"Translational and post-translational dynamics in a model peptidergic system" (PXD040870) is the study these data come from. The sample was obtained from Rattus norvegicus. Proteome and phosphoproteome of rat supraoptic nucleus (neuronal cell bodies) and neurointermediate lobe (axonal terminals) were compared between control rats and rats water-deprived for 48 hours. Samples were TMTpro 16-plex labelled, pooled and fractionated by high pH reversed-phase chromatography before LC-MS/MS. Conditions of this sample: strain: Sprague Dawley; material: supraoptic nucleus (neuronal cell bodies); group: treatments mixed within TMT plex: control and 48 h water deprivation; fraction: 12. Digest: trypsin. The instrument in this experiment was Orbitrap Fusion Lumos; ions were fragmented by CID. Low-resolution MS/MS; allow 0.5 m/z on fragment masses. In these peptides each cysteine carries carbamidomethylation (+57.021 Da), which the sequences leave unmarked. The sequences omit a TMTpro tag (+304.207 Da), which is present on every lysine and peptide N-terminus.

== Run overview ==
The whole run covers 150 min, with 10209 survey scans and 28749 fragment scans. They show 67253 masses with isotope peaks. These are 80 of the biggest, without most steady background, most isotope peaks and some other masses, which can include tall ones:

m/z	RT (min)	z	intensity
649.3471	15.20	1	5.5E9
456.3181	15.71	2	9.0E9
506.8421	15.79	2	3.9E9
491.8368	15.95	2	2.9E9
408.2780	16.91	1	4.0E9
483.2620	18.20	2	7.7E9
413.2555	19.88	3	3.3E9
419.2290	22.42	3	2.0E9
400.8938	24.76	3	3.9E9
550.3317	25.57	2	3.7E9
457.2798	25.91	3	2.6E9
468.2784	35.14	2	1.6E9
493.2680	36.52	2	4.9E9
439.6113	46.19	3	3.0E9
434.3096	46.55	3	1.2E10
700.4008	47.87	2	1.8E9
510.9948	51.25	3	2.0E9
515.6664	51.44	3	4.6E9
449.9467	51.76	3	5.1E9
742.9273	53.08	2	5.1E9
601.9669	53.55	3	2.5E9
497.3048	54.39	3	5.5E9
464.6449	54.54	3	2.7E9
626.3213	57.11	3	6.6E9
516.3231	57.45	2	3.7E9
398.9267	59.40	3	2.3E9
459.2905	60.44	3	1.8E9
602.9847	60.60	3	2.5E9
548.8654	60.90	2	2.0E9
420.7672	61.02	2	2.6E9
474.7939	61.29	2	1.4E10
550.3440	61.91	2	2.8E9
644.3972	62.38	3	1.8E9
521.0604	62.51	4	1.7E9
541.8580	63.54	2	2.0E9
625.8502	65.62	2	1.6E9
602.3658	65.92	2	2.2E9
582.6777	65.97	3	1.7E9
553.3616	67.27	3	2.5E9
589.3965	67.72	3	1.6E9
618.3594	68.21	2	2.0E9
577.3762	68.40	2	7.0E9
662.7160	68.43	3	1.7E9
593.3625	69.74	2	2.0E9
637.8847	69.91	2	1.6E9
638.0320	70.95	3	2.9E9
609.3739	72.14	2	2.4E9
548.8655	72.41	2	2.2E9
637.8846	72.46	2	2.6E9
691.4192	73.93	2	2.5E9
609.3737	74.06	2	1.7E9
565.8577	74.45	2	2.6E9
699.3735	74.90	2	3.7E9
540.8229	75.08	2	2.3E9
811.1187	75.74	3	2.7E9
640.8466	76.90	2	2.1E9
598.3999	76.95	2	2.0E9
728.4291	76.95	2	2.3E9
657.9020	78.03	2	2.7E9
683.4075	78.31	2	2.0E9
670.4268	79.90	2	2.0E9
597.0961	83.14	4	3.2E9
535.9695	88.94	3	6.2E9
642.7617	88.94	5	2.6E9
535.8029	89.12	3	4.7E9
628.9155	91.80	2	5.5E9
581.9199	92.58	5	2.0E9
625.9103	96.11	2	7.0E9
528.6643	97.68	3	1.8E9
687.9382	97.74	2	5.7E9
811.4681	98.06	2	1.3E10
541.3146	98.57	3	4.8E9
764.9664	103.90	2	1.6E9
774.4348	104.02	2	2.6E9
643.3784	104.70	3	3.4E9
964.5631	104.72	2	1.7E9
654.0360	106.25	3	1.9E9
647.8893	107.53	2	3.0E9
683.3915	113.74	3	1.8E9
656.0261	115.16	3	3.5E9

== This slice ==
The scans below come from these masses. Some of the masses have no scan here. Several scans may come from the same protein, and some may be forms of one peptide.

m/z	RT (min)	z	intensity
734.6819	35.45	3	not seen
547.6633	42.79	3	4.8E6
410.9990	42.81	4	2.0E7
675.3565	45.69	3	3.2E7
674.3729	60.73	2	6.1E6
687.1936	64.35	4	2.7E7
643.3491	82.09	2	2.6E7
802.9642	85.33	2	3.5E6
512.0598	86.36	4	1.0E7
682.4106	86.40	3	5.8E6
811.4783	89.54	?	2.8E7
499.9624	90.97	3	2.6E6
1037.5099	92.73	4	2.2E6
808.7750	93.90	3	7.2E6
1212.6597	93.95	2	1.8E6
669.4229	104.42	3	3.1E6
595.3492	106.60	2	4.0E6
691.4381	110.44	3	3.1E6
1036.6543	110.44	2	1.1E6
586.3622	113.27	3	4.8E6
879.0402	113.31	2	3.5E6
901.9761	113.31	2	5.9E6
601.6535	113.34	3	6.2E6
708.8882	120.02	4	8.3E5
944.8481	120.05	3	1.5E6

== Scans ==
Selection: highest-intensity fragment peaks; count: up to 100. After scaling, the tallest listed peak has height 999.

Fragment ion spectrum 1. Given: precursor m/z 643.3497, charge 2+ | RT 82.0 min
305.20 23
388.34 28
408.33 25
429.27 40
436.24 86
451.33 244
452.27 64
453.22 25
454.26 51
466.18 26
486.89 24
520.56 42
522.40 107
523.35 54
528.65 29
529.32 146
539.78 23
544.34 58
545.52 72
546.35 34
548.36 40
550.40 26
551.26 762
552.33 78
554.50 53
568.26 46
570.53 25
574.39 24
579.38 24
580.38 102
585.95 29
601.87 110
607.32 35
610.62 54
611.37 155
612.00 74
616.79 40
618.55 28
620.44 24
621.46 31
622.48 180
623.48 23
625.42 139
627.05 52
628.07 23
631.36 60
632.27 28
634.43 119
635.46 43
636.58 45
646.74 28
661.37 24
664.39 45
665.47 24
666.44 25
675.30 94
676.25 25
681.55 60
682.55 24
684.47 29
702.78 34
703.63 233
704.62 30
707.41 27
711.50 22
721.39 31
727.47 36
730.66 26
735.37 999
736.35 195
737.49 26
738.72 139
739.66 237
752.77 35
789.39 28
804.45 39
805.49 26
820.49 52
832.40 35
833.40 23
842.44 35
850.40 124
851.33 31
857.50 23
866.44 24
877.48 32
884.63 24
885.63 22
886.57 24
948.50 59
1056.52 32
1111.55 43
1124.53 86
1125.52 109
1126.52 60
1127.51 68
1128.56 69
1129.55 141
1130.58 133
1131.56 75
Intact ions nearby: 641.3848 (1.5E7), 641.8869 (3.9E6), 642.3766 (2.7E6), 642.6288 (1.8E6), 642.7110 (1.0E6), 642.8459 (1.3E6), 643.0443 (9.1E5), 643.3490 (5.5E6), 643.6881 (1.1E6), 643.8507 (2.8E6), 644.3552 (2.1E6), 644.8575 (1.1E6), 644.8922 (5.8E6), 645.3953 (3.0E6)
Ranking:
1) MN(+0.98)LGVGAYR	0.99
From: Aspartate aminotransferase, mitochondrial (Got2, P00507)
Ions assigned:
466.18	y4+
622.48	y6+
735.37	y7+
850.40	y8+
436.24	b1+
551.26	b2+
664.39	b3+
721.39	b4+
820.49	b5+
877.48	b6+
948.50	b7+
1111.55	b8+
408.33	a1+
634.43	prec-H2O++
552.33	b2+ isotope
623.48	y6+ isotope
665.47	b3+ isotope
736.35	y7+ isotope
851.33	y8+ isotope

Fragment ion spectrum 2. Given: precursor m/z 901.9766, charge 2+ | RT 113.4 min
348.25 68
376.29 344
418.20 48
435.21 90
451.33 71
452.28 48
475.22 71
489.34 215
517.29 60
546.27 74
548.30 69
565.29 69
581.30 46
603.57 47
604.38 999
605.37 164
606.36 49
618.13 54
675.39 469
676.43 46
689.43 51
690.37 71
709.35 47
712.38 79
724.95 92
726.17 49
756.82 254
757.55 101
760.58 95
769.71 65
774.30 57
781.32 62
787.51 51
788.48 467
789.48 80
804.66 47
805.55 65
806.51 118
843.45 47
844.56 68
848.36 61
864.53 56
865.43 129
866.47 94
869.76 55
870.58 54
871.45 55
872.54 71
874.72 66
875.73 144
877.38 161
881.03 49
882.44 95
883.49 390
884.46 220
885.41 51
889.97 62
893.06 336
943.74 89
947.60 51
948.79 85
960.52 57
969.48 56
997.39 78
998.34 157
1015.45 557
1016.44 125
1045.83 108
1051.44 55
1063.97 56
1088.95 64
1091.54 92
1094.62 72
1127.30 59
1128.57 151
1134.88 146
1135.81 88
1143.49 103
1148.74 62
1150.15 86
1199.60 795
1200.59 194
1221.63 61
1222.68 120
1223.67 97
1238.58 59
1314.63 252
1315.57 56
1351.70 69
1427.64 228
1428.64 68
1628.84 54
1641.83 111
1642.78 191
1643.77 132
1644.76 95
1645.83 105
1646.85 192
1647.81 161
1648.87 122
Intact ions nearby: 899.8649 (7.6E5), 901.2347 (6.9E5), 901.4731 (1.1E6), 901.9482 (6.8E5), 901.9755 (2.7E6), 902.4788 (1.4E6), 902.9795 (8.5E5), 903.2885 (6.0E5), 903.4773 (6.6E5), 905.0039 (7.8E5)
Ranking:
1) AIDALN(+0.98)GMFLNYR	0.90
From: Poly(A) binding protein, cytoplasmic 1-like 2A (Pabpc1l2b, A0A8I5ZSJ2)
Ions assigned:
452.28	y3+
565.29	y4+
712.38	y5+
843.45	y6+
1015.45	y8+
1128.57	y9+
1199.60	y10+
1314.63	y11+
1427.64	y12+
376.29	b1+
489.34	b2+
604.38	b3+
675.39	b4+
788.48	b5+
960.52	b7+
1091.54	b8+
1238.58	b9+
1351.70	b10+
1628.84	b12+
435.21	y3-NH3+
548.30	y4-NH3+
882.44	y7-H2O+
1221.63	b9-NH3+
348.25	a1+
760.58	a5+
893.06	prec-H2O++
605.37	b3+ isotope
676.43	b4+ isotope
789.48	b5+ isotope
1016.44	y8+ isotope
1200.59	y10+ isotope
1315.57	y11+ isotope
1428.64	y12+ isotope

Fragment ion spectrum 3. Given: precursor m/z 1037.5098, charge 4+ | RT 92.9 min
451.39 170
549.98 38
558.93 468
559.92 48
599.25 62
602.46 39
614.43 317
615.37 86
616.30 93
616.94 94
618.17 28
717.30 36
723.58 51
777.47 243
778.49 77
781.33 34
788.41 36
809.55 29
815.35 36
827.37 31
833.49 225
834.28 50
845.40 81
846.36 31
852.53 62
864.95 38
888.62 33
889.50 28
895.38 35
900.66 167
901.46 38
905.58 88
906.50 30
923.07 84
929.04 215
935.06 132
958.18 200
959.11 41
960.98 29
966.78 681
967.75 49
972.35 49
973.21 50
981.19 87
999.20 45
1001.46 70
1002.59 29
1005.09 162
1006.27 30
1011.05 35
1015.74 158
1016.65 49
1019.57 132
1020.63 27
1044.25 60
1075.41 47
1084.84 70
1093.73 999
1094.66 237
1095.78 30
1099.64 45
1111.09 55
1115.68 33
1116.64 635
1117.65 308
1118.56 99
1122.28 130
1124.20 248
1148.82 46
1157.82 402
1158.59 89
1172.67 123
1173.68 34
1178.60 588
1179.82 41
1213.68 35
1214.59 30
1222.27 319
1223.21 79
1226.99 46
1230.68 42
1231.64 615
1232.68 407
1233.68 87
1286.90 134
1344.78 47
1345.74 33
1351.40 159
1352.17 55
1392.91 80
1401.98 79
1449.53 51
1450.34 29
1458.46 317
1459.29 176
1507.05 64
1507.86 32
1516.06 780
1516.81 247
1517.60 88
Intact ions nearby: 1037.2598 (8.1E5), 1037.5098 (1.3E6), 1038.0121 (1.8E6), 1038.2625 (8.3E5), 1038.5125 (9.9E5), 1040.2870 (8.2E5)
Ranking:
1) QLNQTTAAAATN(+0.98)HTADNGVGAEEETLDPNQYYK selected as M+2	0.75
2) QLNQTTAAAATNHTADN(+0.98)GVGAEEETLDPNQYYK selected as M+2	0.15
From: Lysine--tRNA ligase (Kars1, Q5XIM7)
Ions assigned under the best match:
451.39	y1+
614.43	y2+
777.47	y3+
905.58	y4+
1019.57	y5+
1116.64	y6+
558.93	y6++
1231.64	y7+
616.30	y7++
1344.78	y8+
981.19	y14++
788.41	b4+
864.95	b14++
900.66	b15++
958.18	b16++
1099.64	y6-NH3+
1213.68	y7-H2O+
1115.68	b8-NH3+
615.37	y2+ isotope
778.49	y3+ isotope
906.50	y4+ isotope
1020.63	y5+ isotope
1117.65	y6+ isotope
1214.59	y7-H2O+ isotope
1232.68	y7+ isotope
1345.74	y8+ isotope

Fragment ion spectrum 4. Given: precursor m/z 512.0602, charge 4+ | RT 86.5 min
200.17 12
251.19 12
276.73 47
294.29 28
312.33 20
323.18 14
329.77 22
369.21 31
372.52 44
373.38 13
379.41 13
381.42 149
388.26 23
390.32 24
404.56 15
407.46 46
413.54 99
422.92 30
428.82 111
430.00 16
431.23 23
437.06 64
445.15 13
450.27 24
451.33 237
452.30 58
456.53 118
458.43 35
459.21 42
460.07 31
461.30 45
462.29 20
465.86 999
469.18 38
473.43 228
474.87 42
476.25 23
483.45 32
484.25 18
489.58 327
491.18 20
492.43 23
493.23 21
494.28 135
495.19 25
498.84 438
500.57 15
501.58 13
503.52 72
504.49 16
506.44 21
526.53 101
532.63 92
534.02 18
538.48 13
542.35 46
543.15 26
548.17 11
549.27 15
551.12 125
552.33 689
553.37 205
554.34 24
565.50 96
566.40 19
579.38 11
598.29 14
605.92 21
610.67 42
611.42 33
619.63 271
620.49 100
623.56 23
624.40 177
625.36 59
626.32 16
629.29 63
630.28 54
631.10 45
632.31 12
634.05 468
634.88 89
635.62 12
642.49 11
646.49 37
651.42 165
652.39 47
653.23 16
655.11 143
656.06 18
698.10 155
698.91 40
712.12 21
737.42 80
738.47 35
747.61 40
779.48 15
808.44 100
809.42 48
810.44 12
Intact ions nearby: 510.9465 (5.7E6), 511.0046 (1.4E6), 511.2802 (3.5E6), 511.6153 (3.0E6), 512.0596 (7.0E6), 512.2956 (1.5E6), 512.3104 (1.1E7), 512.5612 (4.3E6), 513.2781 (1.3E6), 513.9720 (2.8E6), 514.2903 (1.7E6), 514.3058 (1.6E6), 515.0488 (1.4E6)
Ranking:
1) VGYLAHAIHQVTK	0.99
From: Aspartate aminotransferase, mitochondrial (Got2, P00507)
Ions assigned:
451.33	y1+
552.33	y2+
651.42	y3+
551.12	y7++
619.63	y8++
413.54	y8+++
655.11	y9++
461.30	b2+
624.40	b3+
737.42	b4+
808.44	b5+
473.43	b6++
565.50	b8++
634.05	b9++
698.10	b10++
465.86	b10+++
498.84	b11+++
532.63	b12+++
452.30	y1+ isotope
553.37	y2+ isotope
625.36	b3+ isotope
652.39	y3+ isotope
738.47	b4+ isotope
809.42	b5+ isotope

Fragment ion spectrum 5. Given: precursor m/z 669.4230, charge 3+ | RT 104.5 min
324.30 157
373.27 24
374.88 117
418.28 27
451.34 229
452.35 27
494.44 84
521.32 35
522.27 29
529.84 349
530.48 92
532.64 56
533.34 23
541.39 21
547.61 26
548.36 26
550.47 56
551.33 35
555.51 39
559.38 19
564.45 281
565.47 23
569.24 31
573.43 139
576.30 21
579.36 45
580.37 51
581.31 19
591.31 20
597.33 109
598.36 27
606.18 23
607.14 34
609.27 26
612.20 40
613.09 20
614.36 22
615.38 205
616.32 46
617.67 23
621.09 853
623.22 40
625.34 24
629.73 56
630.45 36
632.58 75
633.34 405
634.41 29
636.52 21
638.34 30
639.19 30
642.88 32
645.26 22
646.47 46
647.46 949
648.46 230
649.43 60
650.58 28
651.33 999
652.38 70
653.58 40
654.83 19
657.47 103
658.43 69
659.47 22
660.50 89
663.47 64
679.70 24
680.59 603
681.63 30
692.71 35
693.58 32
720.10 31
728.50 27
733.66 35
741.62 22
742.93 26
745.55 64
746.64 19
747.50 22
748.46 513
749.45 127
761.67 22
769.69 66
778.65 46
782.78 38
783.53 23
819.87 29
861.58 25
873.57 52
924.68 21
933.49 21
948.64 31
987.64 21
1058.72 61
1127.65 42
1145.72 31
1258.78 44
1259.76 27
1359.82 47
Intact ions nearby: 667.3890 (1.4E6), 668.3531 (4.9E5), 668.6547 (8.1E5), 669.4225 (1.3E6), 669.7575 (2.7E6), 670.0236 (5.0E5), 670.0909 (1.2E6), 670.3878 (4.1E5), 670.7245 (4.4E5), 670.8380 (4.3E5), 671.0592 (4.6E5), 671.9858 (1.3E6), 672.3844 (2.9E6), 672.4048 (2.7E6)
Ranking:
1) ITILQNASITPVK	0.99
From: Filamin A interacting protein 1-like (Filip1l, D4A900)
Ions assigned:
451.34	y1+
550.47	y2+
647.46	y3+
324.30	y3++
748.46	y4+
374.88	y4++
861.58	y5+
948.64	y6+
418.28	b1+
632.58	b3+
745.55	b4+
873.57	b5+
987.64	b6+
494.44	b6++
1058.72	b7+
529.84	b7++
1145.72	b8+
573.43	b8++
1258.78	b9+
1359.82	b10+
680.59	b10++
533.34	y2-NH3+
615.38	b3-NH3+
1127.65	b8-H2O+
564.45	b8-H2O++
621.09	b9-H2O++
452.35	y1+ isotope
616.32	b3-NH3+ isotope
648.46	y3+ isotope
746.64	b4+ isotope
749.45	y4+ isotope
1259.76	b9+ isotope

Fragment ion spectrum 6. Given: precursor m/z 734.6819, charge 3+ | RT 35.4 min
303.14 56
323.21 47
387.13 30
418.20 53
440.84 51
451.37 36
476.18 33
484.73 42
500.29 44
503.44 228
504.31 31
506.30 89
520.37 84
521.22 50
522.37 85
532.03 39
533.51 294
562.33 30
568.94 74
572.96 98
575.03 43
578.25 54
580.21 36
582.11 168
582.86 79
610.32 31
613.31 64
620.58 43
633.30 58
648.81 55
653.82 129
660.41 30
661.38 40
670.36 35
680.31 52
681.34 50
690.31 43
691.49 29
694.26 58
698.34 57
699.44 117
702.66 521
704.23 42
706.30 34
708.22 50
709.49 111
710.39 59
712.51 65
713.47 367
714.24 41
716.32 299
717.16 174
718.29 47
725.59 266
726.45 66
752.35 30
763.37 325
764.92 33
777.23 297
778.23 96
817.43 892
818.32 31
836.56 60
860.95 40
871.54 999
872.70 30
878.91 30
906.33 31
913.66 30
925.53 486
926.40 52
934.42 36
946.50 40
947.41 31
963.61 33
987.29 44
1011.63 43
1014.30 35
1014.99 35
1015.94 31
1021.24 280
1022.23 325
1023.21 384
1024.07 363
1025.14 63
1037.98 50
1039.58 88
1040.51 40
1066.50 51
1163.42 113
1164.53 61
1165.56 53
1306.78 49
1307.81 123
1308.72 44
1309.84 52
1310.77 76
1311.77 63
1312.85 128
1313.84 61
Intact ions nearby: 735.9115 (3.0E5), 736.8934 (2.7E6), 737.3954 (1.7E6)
Ranking:
1) ARPPGGGAAPCEPGCQCR	0.99
From: Frizzled-8 (Fzd8, Q498S8)
Ions assigned:
680.31	y5+
777.23	y6+
906.33	y7+
1066.50	y8+
1163.42	y9+
582.11	y9++
1039.58	b9+
520.37	b9++
713.47	b12++
709.49	b4-NH3+
925.53	b16-H2O++
778.23	y6+ isotope
1040.51	b9+ isotope
1164.53	y9+ isotope

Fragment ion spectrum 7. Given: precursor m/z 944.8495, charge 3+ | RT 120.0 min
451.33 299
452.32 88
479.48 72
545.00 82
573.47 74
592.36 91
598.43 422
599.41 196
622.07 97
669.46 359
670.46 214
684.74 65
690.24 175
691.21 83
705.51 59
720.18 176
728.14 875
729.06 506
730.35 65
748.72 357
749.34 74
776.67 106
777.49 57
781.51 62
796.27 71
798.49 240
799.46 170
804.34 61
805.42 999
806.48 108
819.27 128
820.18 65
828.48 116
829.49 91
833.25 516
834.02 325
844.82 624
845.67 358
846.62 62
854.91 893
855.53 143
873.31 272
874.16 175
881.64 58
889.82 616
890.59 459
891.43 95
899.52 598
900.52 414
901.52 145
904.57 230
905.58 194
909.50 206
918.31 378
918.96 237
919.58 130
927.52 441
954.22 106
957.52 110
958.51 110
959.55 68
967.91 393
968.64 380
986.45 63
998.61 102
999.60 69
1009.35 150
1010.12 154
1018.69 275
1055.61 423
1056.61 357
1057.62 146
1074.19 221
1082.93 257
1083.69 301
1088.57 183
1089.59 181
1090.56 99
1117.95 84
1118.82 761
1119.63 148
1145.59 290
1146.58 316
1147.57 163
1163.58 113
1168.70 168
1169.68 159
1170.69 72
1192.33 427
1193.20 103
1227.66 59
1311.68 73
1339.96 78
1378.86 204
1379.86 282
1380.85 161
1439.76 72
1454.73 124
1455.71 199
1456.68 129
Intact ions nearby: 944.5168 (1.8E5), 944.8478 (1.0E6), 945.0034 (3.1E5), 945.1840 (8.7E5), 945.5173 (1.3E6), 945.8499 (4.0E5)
Ranking:
1) WTHVEMGPPDPILGVTEAFK	0.99
From: Aspartate aminotransferase, mitochondrial (Got2, P00507)
Ions assigned:
451.33	y1+
598.43	y2+
669.46	y3+
798.49	y4+
899.52	y5+
998.61	y6+
1055.61	y7+
1168.70	y8+
1378.86	y10+
690.24	y10++
796.27	y12++
844.82	y13++
873.31	y14++
592.36	b2+
828.48	b4+
957.52	b5+
479.48	b5++
1088.57	b6+
545.00	b6++
1145.59	b7+
573.47	b7++
622.07	b8++
1454.73	b10+
728.14	b10++
776.67	b11++
833.25	b12++
889.82	b13++
918.31	b14++
967.91	b15++
1311.68	a9+
452.32	y1+ isotope
599.41	y2+ isotope
900.52	y5+ isotope
999.60	y6+ isotope
1056.61	y7+ isotope

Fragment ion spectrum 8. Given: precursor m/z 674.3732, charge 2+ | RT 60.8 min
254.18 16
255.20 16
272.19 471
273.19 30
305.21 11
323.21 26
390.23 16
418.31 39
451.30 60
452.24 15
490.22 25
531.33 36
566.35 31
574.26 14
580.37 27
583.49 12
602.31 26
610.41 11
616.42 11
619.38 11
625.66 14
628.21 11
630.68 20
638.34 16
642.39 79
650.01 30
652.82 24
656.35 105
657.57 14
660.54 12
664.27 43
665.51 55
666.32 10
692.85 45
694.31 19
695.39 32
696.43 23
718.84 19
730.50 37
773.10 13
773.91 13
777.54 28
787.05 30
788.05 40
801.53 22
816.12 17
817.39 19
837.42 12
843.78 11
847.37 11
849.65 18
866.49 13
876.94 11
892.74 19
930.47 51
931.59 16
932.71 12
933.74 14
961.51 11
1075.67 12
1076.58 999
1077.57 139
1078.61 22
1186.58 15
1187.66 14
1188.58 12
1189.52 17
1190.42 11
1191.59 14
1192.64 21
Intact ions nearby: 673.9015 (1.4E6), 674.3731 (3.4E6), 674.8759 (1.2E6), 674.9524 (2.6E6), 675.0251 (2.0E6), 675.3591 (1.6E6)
Ranking:
1) IIAQACDPR	0.99
From: Protein SERAC1 (Serac1, A0ABK0L0E4)
Ions assigned:
272.19	y2+
930.47	y8+
418.31	b1+
531.33	b2+
602.31	b3+
730.50	b4+
801.53	b5+
1076.58	b7+
665.51	prec-H2O++
931.59	y8+ isotope
1077.57	b7+ isotope

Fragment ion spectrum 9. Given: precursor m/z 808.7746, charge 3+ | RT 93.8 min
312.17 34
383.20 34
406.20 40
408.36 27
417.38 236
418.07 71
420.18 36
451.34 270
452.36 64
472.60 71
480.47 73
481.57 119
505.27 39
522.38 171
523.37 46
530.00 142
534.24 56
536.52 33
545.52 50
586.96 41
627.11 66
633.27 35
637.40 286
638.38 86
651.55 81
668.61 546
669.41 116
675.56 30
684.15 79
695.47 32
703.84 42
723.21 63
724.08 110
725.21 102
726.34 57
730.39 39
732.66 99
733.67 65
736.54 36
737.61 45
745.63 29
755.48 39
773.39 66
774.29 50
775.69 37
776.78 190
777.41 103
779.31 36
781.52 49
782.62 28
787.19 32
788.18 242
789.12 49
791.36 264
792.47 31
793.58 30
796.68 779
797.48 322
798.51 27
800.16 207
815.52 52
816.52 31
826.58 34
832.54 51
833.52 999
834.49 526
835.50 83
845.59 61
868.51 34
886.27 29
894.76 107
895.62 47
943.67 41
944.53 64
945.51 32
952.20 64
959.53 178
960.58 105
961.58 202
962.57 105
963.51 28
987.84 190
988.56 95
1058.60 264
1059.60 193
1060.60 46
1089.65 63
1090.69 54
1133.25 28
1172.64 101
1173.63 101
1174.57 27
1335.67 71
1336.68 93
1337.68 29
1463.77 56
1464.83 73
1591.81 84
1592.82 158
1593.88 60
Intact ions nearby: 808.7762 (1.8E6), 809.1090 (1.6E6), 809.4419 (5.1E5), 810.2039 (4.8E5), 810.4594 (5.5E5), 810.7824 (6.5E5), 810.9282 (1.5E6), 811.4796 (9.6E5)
Ranking:
1) SLGYAYVNYQQPVDAK	0.99
From: Poly(A) binding protein, cytoplasmic 1-like 2A (Pabpc1l2b, A0A8I5ZSJ2)
Ions assigned:
451.34	y1+
522.38	y2+
637.40	y3+
736.54	y4+
833.52	y5+
417.38	y5++
961.58	y6+
481.57	y6++
1089.65	y7+
627.11	y8++
959.53	b6+
1058.60	b7+
530.00	b7++
1172.64	b8+
586.96	b8++
1335.67	b9+
668.61	b9++
1463.77	b10+
732.66	b10++
1591.81	b11+
796.68	b11++
894.76	b13++
987.84	b15++
944.53	y6-NH3+
452.36	y1+ isotope
523.37	y2+ isotope
638.38	y3+ isotope
834.49	y5+ isotope
945.51	y6-NH3+ isotope
962.57	y6+ isotope
1059.60	b7+ isotope
1090.69	y7+ isotope

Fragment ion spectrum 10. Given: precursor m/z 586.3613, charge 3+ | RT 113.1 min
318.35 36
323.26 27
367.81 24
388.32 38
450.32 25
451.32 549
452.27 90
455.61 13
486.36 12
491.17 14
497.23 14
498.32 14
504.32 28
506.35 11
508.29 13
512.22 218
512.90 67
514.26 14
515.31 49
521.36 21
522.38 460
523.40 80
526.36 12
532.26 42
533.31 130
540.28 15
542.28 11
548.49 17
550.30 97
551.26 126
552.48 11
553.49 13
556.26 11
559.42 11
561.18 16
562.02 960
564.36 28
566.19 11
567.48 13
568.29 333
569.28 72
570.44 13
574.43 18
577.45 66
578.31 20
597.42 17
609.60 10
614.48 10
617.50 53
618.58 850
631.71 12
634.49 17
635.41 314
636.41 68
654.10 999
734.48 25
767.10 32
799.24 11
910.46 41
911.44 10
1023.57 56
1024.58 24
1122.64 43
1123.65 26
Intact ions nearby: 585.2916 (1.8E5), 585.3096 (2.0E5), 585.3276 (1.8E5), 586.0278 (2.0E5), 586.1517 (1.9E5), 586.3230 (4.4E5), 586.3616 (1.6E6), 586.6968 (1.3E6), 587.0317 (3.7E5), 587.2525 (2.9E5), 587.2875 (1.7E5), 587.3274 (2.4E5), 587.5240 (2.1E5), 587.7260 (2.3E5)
Ranking:
1) YVLDDLVIAK	0.99
From: Exocyst complex component 3 (Exoc3, Q62825)
Ions assigned:
451.32	y1+
522.38	y2+
635.41	y3+
318.35	y3++
734.48	y4+
367.81	y4++
910.46	b5+
1023.57	b6+
512.22	b6++
1122.64	b7+
562.02	b7++
618.58	b8++
654.10	b9++
504.32	y2-H2O+
617.50	y3-H2O+
550.30	b2-NH3+
452.27	y1+ isotope
523.40	y2+ isotope
911.44	b5+ isotope
1024.58	b6+ isotope
1123.65	b7+ isotope

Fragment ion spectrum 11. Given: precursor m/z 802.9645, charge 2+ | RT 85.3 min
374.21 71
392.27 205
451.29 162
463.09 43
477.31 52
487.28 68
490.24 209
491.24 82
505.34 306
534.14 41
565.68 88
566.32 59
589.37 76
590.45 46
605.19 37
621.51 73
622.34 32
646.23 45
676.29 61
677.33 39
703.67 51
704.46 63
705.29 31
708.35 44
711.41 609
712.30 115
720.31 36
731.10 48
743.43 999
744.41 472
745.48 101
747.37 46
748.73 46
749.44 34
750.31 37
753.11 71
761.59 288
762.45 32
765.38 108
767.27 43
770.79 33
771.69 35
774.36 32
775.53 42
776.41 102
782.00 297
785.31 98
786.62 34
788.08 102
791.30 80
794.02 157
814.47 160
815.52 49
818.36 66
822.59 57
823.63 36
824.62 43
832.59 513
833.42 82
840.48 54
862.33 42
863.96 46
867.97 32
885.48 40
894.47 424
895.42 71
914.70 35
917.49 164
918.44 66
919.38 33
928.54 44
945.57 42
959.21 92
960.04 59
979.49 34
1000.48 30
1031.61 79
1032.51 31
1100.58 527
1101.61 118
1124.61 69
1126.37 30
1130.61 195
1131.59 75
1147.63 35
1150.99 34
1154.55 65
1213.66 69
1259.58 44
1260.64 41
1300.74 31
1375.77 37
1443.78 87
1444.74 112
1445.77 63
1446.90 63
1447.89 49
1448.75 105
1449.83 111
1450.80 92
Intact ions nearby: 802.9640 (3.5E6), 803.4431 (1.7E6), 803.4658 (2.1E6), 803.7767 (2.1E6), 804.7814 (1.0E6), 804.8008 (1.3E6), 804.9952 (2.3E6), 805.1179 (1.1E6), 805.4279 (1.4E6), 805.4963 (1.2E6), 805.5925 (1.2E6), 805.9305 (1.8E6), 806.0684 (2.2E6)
Ranking:
1) SLPYEPYK	0.95
From: Macrophage immunometabolism regulator (Macir, A6JR86)
Ions assigned:
451.29	y1+
711.41	y3+
840.48	y4+
1100.58	y6+
1213.66	y7+
392.27	b1+
505.34	b2+
765.38	b4+
894.47	b5+
1154.55	b7+
487.28	b2-H2O+
747.37	b4-H2O+
477.31	a2+
794.02	prec-H2O++
712.30	y3+ isotope
895.42	b5+ isotope
1101.61	y6+ isotope

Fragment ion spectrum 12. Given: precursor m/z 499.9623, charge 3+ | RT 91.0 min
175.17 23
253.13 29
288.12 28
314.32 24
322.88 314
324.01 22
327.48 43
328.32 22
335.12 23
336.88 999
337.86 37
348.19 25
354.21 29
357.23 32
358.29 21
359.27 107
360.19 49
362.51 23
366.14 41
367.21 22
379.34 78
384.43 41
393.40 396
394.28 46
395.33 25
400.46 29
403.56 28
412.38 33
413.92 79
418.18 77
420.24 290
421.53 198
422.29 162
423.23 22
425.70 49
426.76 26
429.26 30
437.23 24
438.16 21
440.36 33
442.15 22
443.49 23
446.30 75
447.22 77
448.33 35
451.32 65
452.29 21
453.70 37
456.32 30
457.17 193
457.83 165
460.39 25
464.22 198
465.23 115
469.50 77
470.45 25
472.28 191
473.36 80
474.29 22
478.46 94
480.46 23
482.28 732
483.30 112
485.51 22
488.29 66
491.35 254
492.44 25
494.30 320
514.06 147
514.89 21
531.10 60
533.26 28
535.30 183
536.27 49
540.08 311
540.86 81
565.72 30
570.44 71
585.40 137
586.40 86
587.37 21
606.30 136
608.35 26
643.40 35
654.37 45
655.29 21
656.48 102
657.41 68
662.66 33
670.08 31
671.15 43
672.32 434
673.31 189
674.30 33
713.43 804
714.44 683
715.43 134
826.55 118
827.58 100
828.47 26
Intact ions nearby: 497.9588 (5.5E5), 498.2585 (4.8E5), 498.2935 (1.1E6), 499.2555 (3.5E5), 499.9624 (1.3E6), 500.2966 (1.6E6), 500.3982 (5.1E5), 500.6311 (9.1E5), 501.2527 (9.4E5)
Ranking:
1) DDHIGALLALR	0.99
From: Exocyst complex component 3 (Exoc3, Q62825)
Ions assigned:
175.17	y1+
288.12	y2+
359.27	y3+
472.28	y4+
585.40	y5+
656.48	y6+
713.43	y7+
826.55	y8+
482.28	y9++
540.08	y10++
420.24	b1+
535.30	b2+
672.32	b3+
336.88	b3++
393.40	b4++
457.17	b6++
514.06	b7++
606.30	b9++
494.30	prec-H2O+++
473.36	y4+ isotope
536.27	b2+ isotope
673.31	b3+ isotope

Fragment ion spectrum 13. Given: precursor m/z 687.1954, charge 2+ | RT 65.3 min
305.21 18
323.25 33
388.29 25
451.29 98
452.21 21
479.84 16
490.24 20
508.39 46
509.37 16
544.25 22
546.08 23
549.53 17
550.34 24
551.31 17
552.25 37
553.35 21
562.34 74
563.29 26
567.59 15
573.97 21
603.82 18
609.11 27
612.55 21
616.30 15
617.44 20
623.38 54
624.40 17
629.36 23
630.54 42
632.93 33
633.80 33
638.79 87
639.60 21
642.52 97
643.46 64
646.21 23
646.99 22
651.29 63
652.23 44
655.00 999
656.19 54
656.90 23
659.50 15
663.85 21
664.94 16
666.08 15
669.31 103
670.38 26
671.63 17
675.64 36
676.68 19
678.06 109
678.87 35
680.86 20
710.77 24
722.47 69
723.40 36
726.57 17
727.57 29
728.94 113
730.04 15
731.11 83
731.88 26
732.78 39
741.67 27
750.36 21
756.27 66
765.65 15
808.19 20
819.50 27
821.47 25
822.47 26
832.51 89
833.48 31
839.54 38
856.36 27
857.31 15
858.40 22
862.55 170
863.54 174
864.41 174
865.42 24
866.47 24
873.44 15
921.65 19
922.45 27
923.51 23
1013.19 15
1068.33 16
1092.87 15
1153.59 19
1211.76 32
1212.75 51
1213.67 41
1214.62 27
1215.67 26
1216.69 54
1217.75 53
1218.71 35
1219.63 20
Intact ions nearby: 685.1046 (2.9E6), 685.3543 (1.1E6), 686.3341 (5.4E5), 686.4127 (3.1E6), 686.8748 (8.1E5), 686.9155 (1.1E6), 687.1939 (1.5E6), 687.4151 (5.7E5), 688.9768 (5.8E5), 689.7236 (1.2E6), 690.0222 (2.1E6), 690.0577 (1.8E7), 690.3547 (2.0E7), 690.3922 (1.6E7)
Ranking: no reliable match

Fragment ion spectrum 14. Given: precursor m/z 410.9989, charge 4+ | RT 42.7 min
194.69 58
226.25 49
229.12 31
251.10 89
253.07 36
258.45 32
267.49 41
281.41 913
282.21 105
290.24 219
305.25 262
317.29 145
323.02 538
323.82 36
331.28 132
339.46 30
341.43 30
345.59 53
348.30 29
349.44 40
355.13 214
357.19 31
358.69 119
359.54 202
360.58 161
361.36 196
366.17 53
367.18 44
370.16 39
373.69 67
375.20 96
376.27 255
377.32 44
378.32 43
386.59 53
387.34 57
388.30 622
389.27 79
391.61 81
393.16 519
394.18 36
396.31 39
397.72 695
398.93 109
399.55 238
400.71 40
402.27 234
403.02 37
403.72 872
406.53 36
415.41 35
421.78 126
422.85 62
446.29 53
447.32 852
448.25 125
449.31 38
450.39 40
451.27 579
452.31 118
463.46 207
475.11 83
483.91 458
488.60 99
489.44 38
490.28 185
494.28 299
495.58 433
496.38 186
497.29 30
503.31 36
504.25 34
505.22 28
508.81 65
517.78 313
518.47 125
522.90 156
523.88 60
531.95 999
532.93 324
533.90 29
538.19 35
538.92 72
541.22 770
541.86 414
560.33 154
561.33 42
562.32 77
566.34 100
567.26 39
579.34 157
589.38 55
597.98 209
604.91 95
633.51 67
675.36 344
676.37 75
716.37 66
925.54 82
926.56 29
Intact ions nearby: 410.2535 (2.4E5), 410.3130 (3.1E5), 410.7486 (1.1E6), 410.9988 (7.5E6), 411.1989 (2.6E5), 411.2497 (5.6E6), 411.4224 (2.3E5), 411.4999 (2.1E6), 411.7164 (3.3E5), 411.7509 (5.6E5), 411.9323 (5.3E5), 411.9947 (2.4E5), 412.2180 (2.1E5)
Ranking:
1) AAIDHLHQK	0.99
From: Transmembrane and coiled-coil domain family 2 (Tmcc2, D3ZE26)
Ions assigned:
451.27	y1+
579.34	y2+
290.24	y2++
716.37	y3+
358.69	y3++
415.41	y4++
483.91	y5++
323.02	y5+++
541.22	y6++
361.36	y6+++
597.98	y7++
633.51	y8++
376.27	b1+
447.32	b2+
560.33	b3+
675.36	b4+
925.54	b6+
463.46	b6++
531.95	b7++
522.90	b7-H2O++
348.30	a1+
397.72	b8+++ or b5-H2O++
377.32	b1+ isotope
448.25	b2+ isotope
452.31	y1+ isotope
676.37	b4+ isotope
926.56	b6+ isotope

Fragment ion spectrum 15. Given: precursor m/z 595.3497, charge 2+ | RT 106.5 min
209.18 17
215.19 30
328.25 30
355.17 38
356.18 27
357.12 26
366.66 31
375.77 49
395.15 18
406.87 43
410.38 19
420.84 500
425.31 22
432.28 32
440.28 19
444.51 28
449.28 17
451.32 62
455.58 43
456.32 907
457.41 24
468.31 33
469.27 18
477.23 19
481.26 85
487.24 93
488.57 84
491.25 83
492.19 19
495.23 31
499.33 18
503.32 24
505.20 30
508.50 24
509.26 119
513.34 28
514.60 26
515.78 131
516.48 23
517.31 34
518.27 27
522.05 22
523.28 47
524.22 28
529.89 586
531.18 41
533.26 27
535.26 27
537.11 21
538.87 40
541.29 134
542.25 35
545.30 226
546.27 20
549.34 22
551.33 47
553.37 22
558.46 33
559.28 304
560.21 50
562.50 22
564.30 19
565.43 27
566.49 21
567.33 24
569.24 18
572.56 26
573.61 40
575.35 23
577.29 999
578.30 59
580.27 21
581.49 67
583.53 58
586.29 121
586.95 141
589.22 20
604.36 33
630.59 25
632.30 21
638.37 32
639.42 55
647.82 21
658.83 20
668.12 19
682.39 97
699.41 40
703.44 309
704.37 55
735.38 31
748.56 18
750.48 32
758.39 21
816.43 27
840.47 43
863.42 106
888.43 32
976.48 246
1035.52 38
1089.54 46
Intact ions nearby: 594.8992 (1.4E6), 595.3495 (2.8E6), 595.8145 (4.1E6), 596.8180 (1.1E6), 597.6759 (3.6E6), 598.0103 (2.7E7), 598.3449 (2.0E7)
Ranking:
1) ADIVHAFL	0.99
From: Serine/threonine-protein kinase BRSK1 (Brsk1, B2DD29)
Ions assigned:
487.24	y4+
699.41	y6+
491.25	b2+
604.36	b3+
703.44	b4+
840.47	b5+
420.84	b5++
456.32	b6++
529.89	b7++
492.19	b2+ isotope
704.37	b4+ isotope

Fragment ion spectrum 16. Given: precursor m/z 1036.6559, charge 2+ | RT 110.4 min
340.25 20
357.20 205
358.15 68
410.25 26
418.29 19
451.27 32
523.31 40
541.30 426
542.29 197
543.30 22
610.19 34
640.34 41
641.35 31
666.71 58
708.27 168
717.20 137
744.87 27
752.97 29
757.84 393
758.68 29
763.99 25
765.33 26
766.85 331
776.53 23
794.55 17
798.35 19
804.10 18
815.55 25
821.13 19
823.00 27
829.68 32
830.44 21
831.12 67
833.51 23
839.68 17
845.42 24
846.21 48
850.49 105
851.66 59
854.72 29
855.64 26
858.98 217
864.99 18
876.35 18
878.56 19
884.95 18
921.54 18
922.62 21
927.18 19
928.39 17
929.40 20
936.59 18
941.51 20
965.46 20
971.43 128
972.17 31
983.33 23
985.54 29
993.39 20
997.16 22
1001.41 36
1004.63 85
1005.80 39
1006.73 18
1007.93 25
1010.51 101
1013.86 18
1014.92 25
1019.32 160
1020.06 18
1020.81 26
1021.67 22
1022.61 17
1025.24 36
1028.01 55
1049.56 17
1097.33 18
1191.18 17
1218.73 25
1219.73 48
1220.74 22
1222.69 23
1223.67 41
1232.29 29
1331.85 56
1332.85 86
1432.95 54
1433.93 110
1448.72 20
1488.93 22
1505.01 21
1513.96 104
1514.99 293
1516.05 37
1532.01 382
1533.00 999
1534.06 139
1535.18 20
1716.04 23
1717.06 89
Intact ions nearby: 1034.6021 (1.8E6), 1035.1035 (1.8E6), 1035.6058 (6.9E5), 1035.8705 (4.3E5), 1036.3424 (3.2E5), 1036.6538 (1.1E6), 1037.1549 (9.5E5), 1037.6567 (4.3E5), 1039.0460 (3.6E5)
Ranking:
1) IKPTGLLTVPSPQI	0.98
From: TBC1 domain containing kinase (Tbck, A0ABK0M685)
Ions assigned:
357.20	y3+
541.30	y5+
640.34	y6+
1222.69	y12+
850.49	b2+
1218.73	b6+
1331.85	b7+
1432.95	b8+
717.20	b8++
1532.01	b9+
766.85	b9++
1716.04	b11+
858.98	b11++
971.43	b13++
523.31	y5-H2O+
833.51	b2-NH3+
1513.96	b9-H2O+
1514.99	b9-NH3+
1020.81	a4+
358.15	y3+ isotope
542.29	y5+ isotope
851.66	b2+ isotope
1516.05	b9-NH3+ isotope

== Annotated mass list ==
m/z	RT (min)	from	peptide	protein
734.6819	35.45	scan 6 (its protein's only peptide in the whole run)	ARPPGGGAAPCEPGCQCR	Fzd8 (rests on one peptide)
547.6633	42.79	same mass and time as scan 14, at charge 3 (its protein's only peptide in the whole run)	AAIDHLHQK	Tmcc2 (rests on one peptide)
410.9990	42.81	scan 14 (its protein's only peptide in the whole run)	AAIDHLHQK	Tmcc2 (rests on one peptide)
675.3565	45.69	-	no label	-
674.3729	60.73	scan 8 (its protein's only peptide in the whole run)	IIAQACDPR	Serac1 (rests on one peptide)
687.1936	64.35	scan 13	no label	-
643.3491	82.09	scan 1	MN(+0.98)LGVGAYR	Got2
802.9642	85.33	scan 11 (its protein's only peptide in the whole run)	SLPYEPYK	Macir (rests on one peptide)
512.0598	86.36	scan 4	VGYLAHAIHQVTK	Got2
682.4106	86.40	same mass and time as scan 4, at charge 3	VGYLAHAIHQVTK	Got2
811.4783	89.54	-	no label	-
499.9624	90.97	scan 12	DDHIGALLALR	Exoc3
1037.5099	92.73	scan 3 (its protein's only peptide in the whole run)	QLNQTTAAAATN(+0.98)HTADNGVGAEEETLDPNQYYK selected as M+2 (uncertain)	Kars1 (rests on one peptide)
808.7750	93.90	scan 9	SLGYAYVNYQQPVDAK	Pabpc1l2b
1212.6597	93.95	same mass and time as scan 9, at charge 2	SLGYAYVNYQQPVDAK	Pabpc1l2b
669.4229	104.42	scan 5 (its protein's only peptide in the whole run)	ITILQNASITPVK	Filip1l (rests on one peptide)
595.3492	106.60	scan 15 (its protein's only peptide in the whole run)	ADIVHAFL	Brsk1 (rests on one peptide)
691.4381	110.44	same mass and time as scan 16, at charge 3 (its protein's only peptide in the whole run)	IKPTGLLTVPSPQI	Tbck (rests on one peptide)
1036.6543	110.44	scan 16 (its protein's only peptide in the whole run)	IKPTGLLTVPSPQI	Tbck (rests on one peptide)
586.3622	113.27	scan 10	YVLDDLVIAK	Exoc3
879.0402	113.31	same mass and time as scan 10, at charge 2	YVLDDLVIAK	Exoc3
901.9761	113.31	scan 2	AIDALN(+0.98)GMFLNYR	Pabpc1l2b
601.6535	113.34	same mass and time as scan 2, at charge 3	AIDALN(+0.98)GMFLNYR	Pabpc1l2b
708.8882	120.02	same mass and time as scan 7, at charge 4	WTHVEMGPPDPILGVTEAFK	Got2
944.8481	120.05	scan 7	WTHVEMGPPDPILGVTEAFK	Got2

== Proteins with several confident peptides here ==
- Scans 1, 4 and 7: 3 peptides of Aspartate aminotransferase, mitochondrial (Got2, P00507). These scans cover residues 33-52, 60-68 and 418-430 of its 430 residues.
- Scans 2 and 9: 2 peptides of Poly(A) binding protein, cytoplasmic 1-like 2A (Pabpc1l2b, A0A8I5ZSJ2). These scans cover residues 368-383 and 471-483 of its 526 residues.
- Scans 10 and 12: 2 peptides of Exocyst complex component 3 (Exoc3, Q62825). These scans cover residues 295-304 and 700-710 of its 755 residues.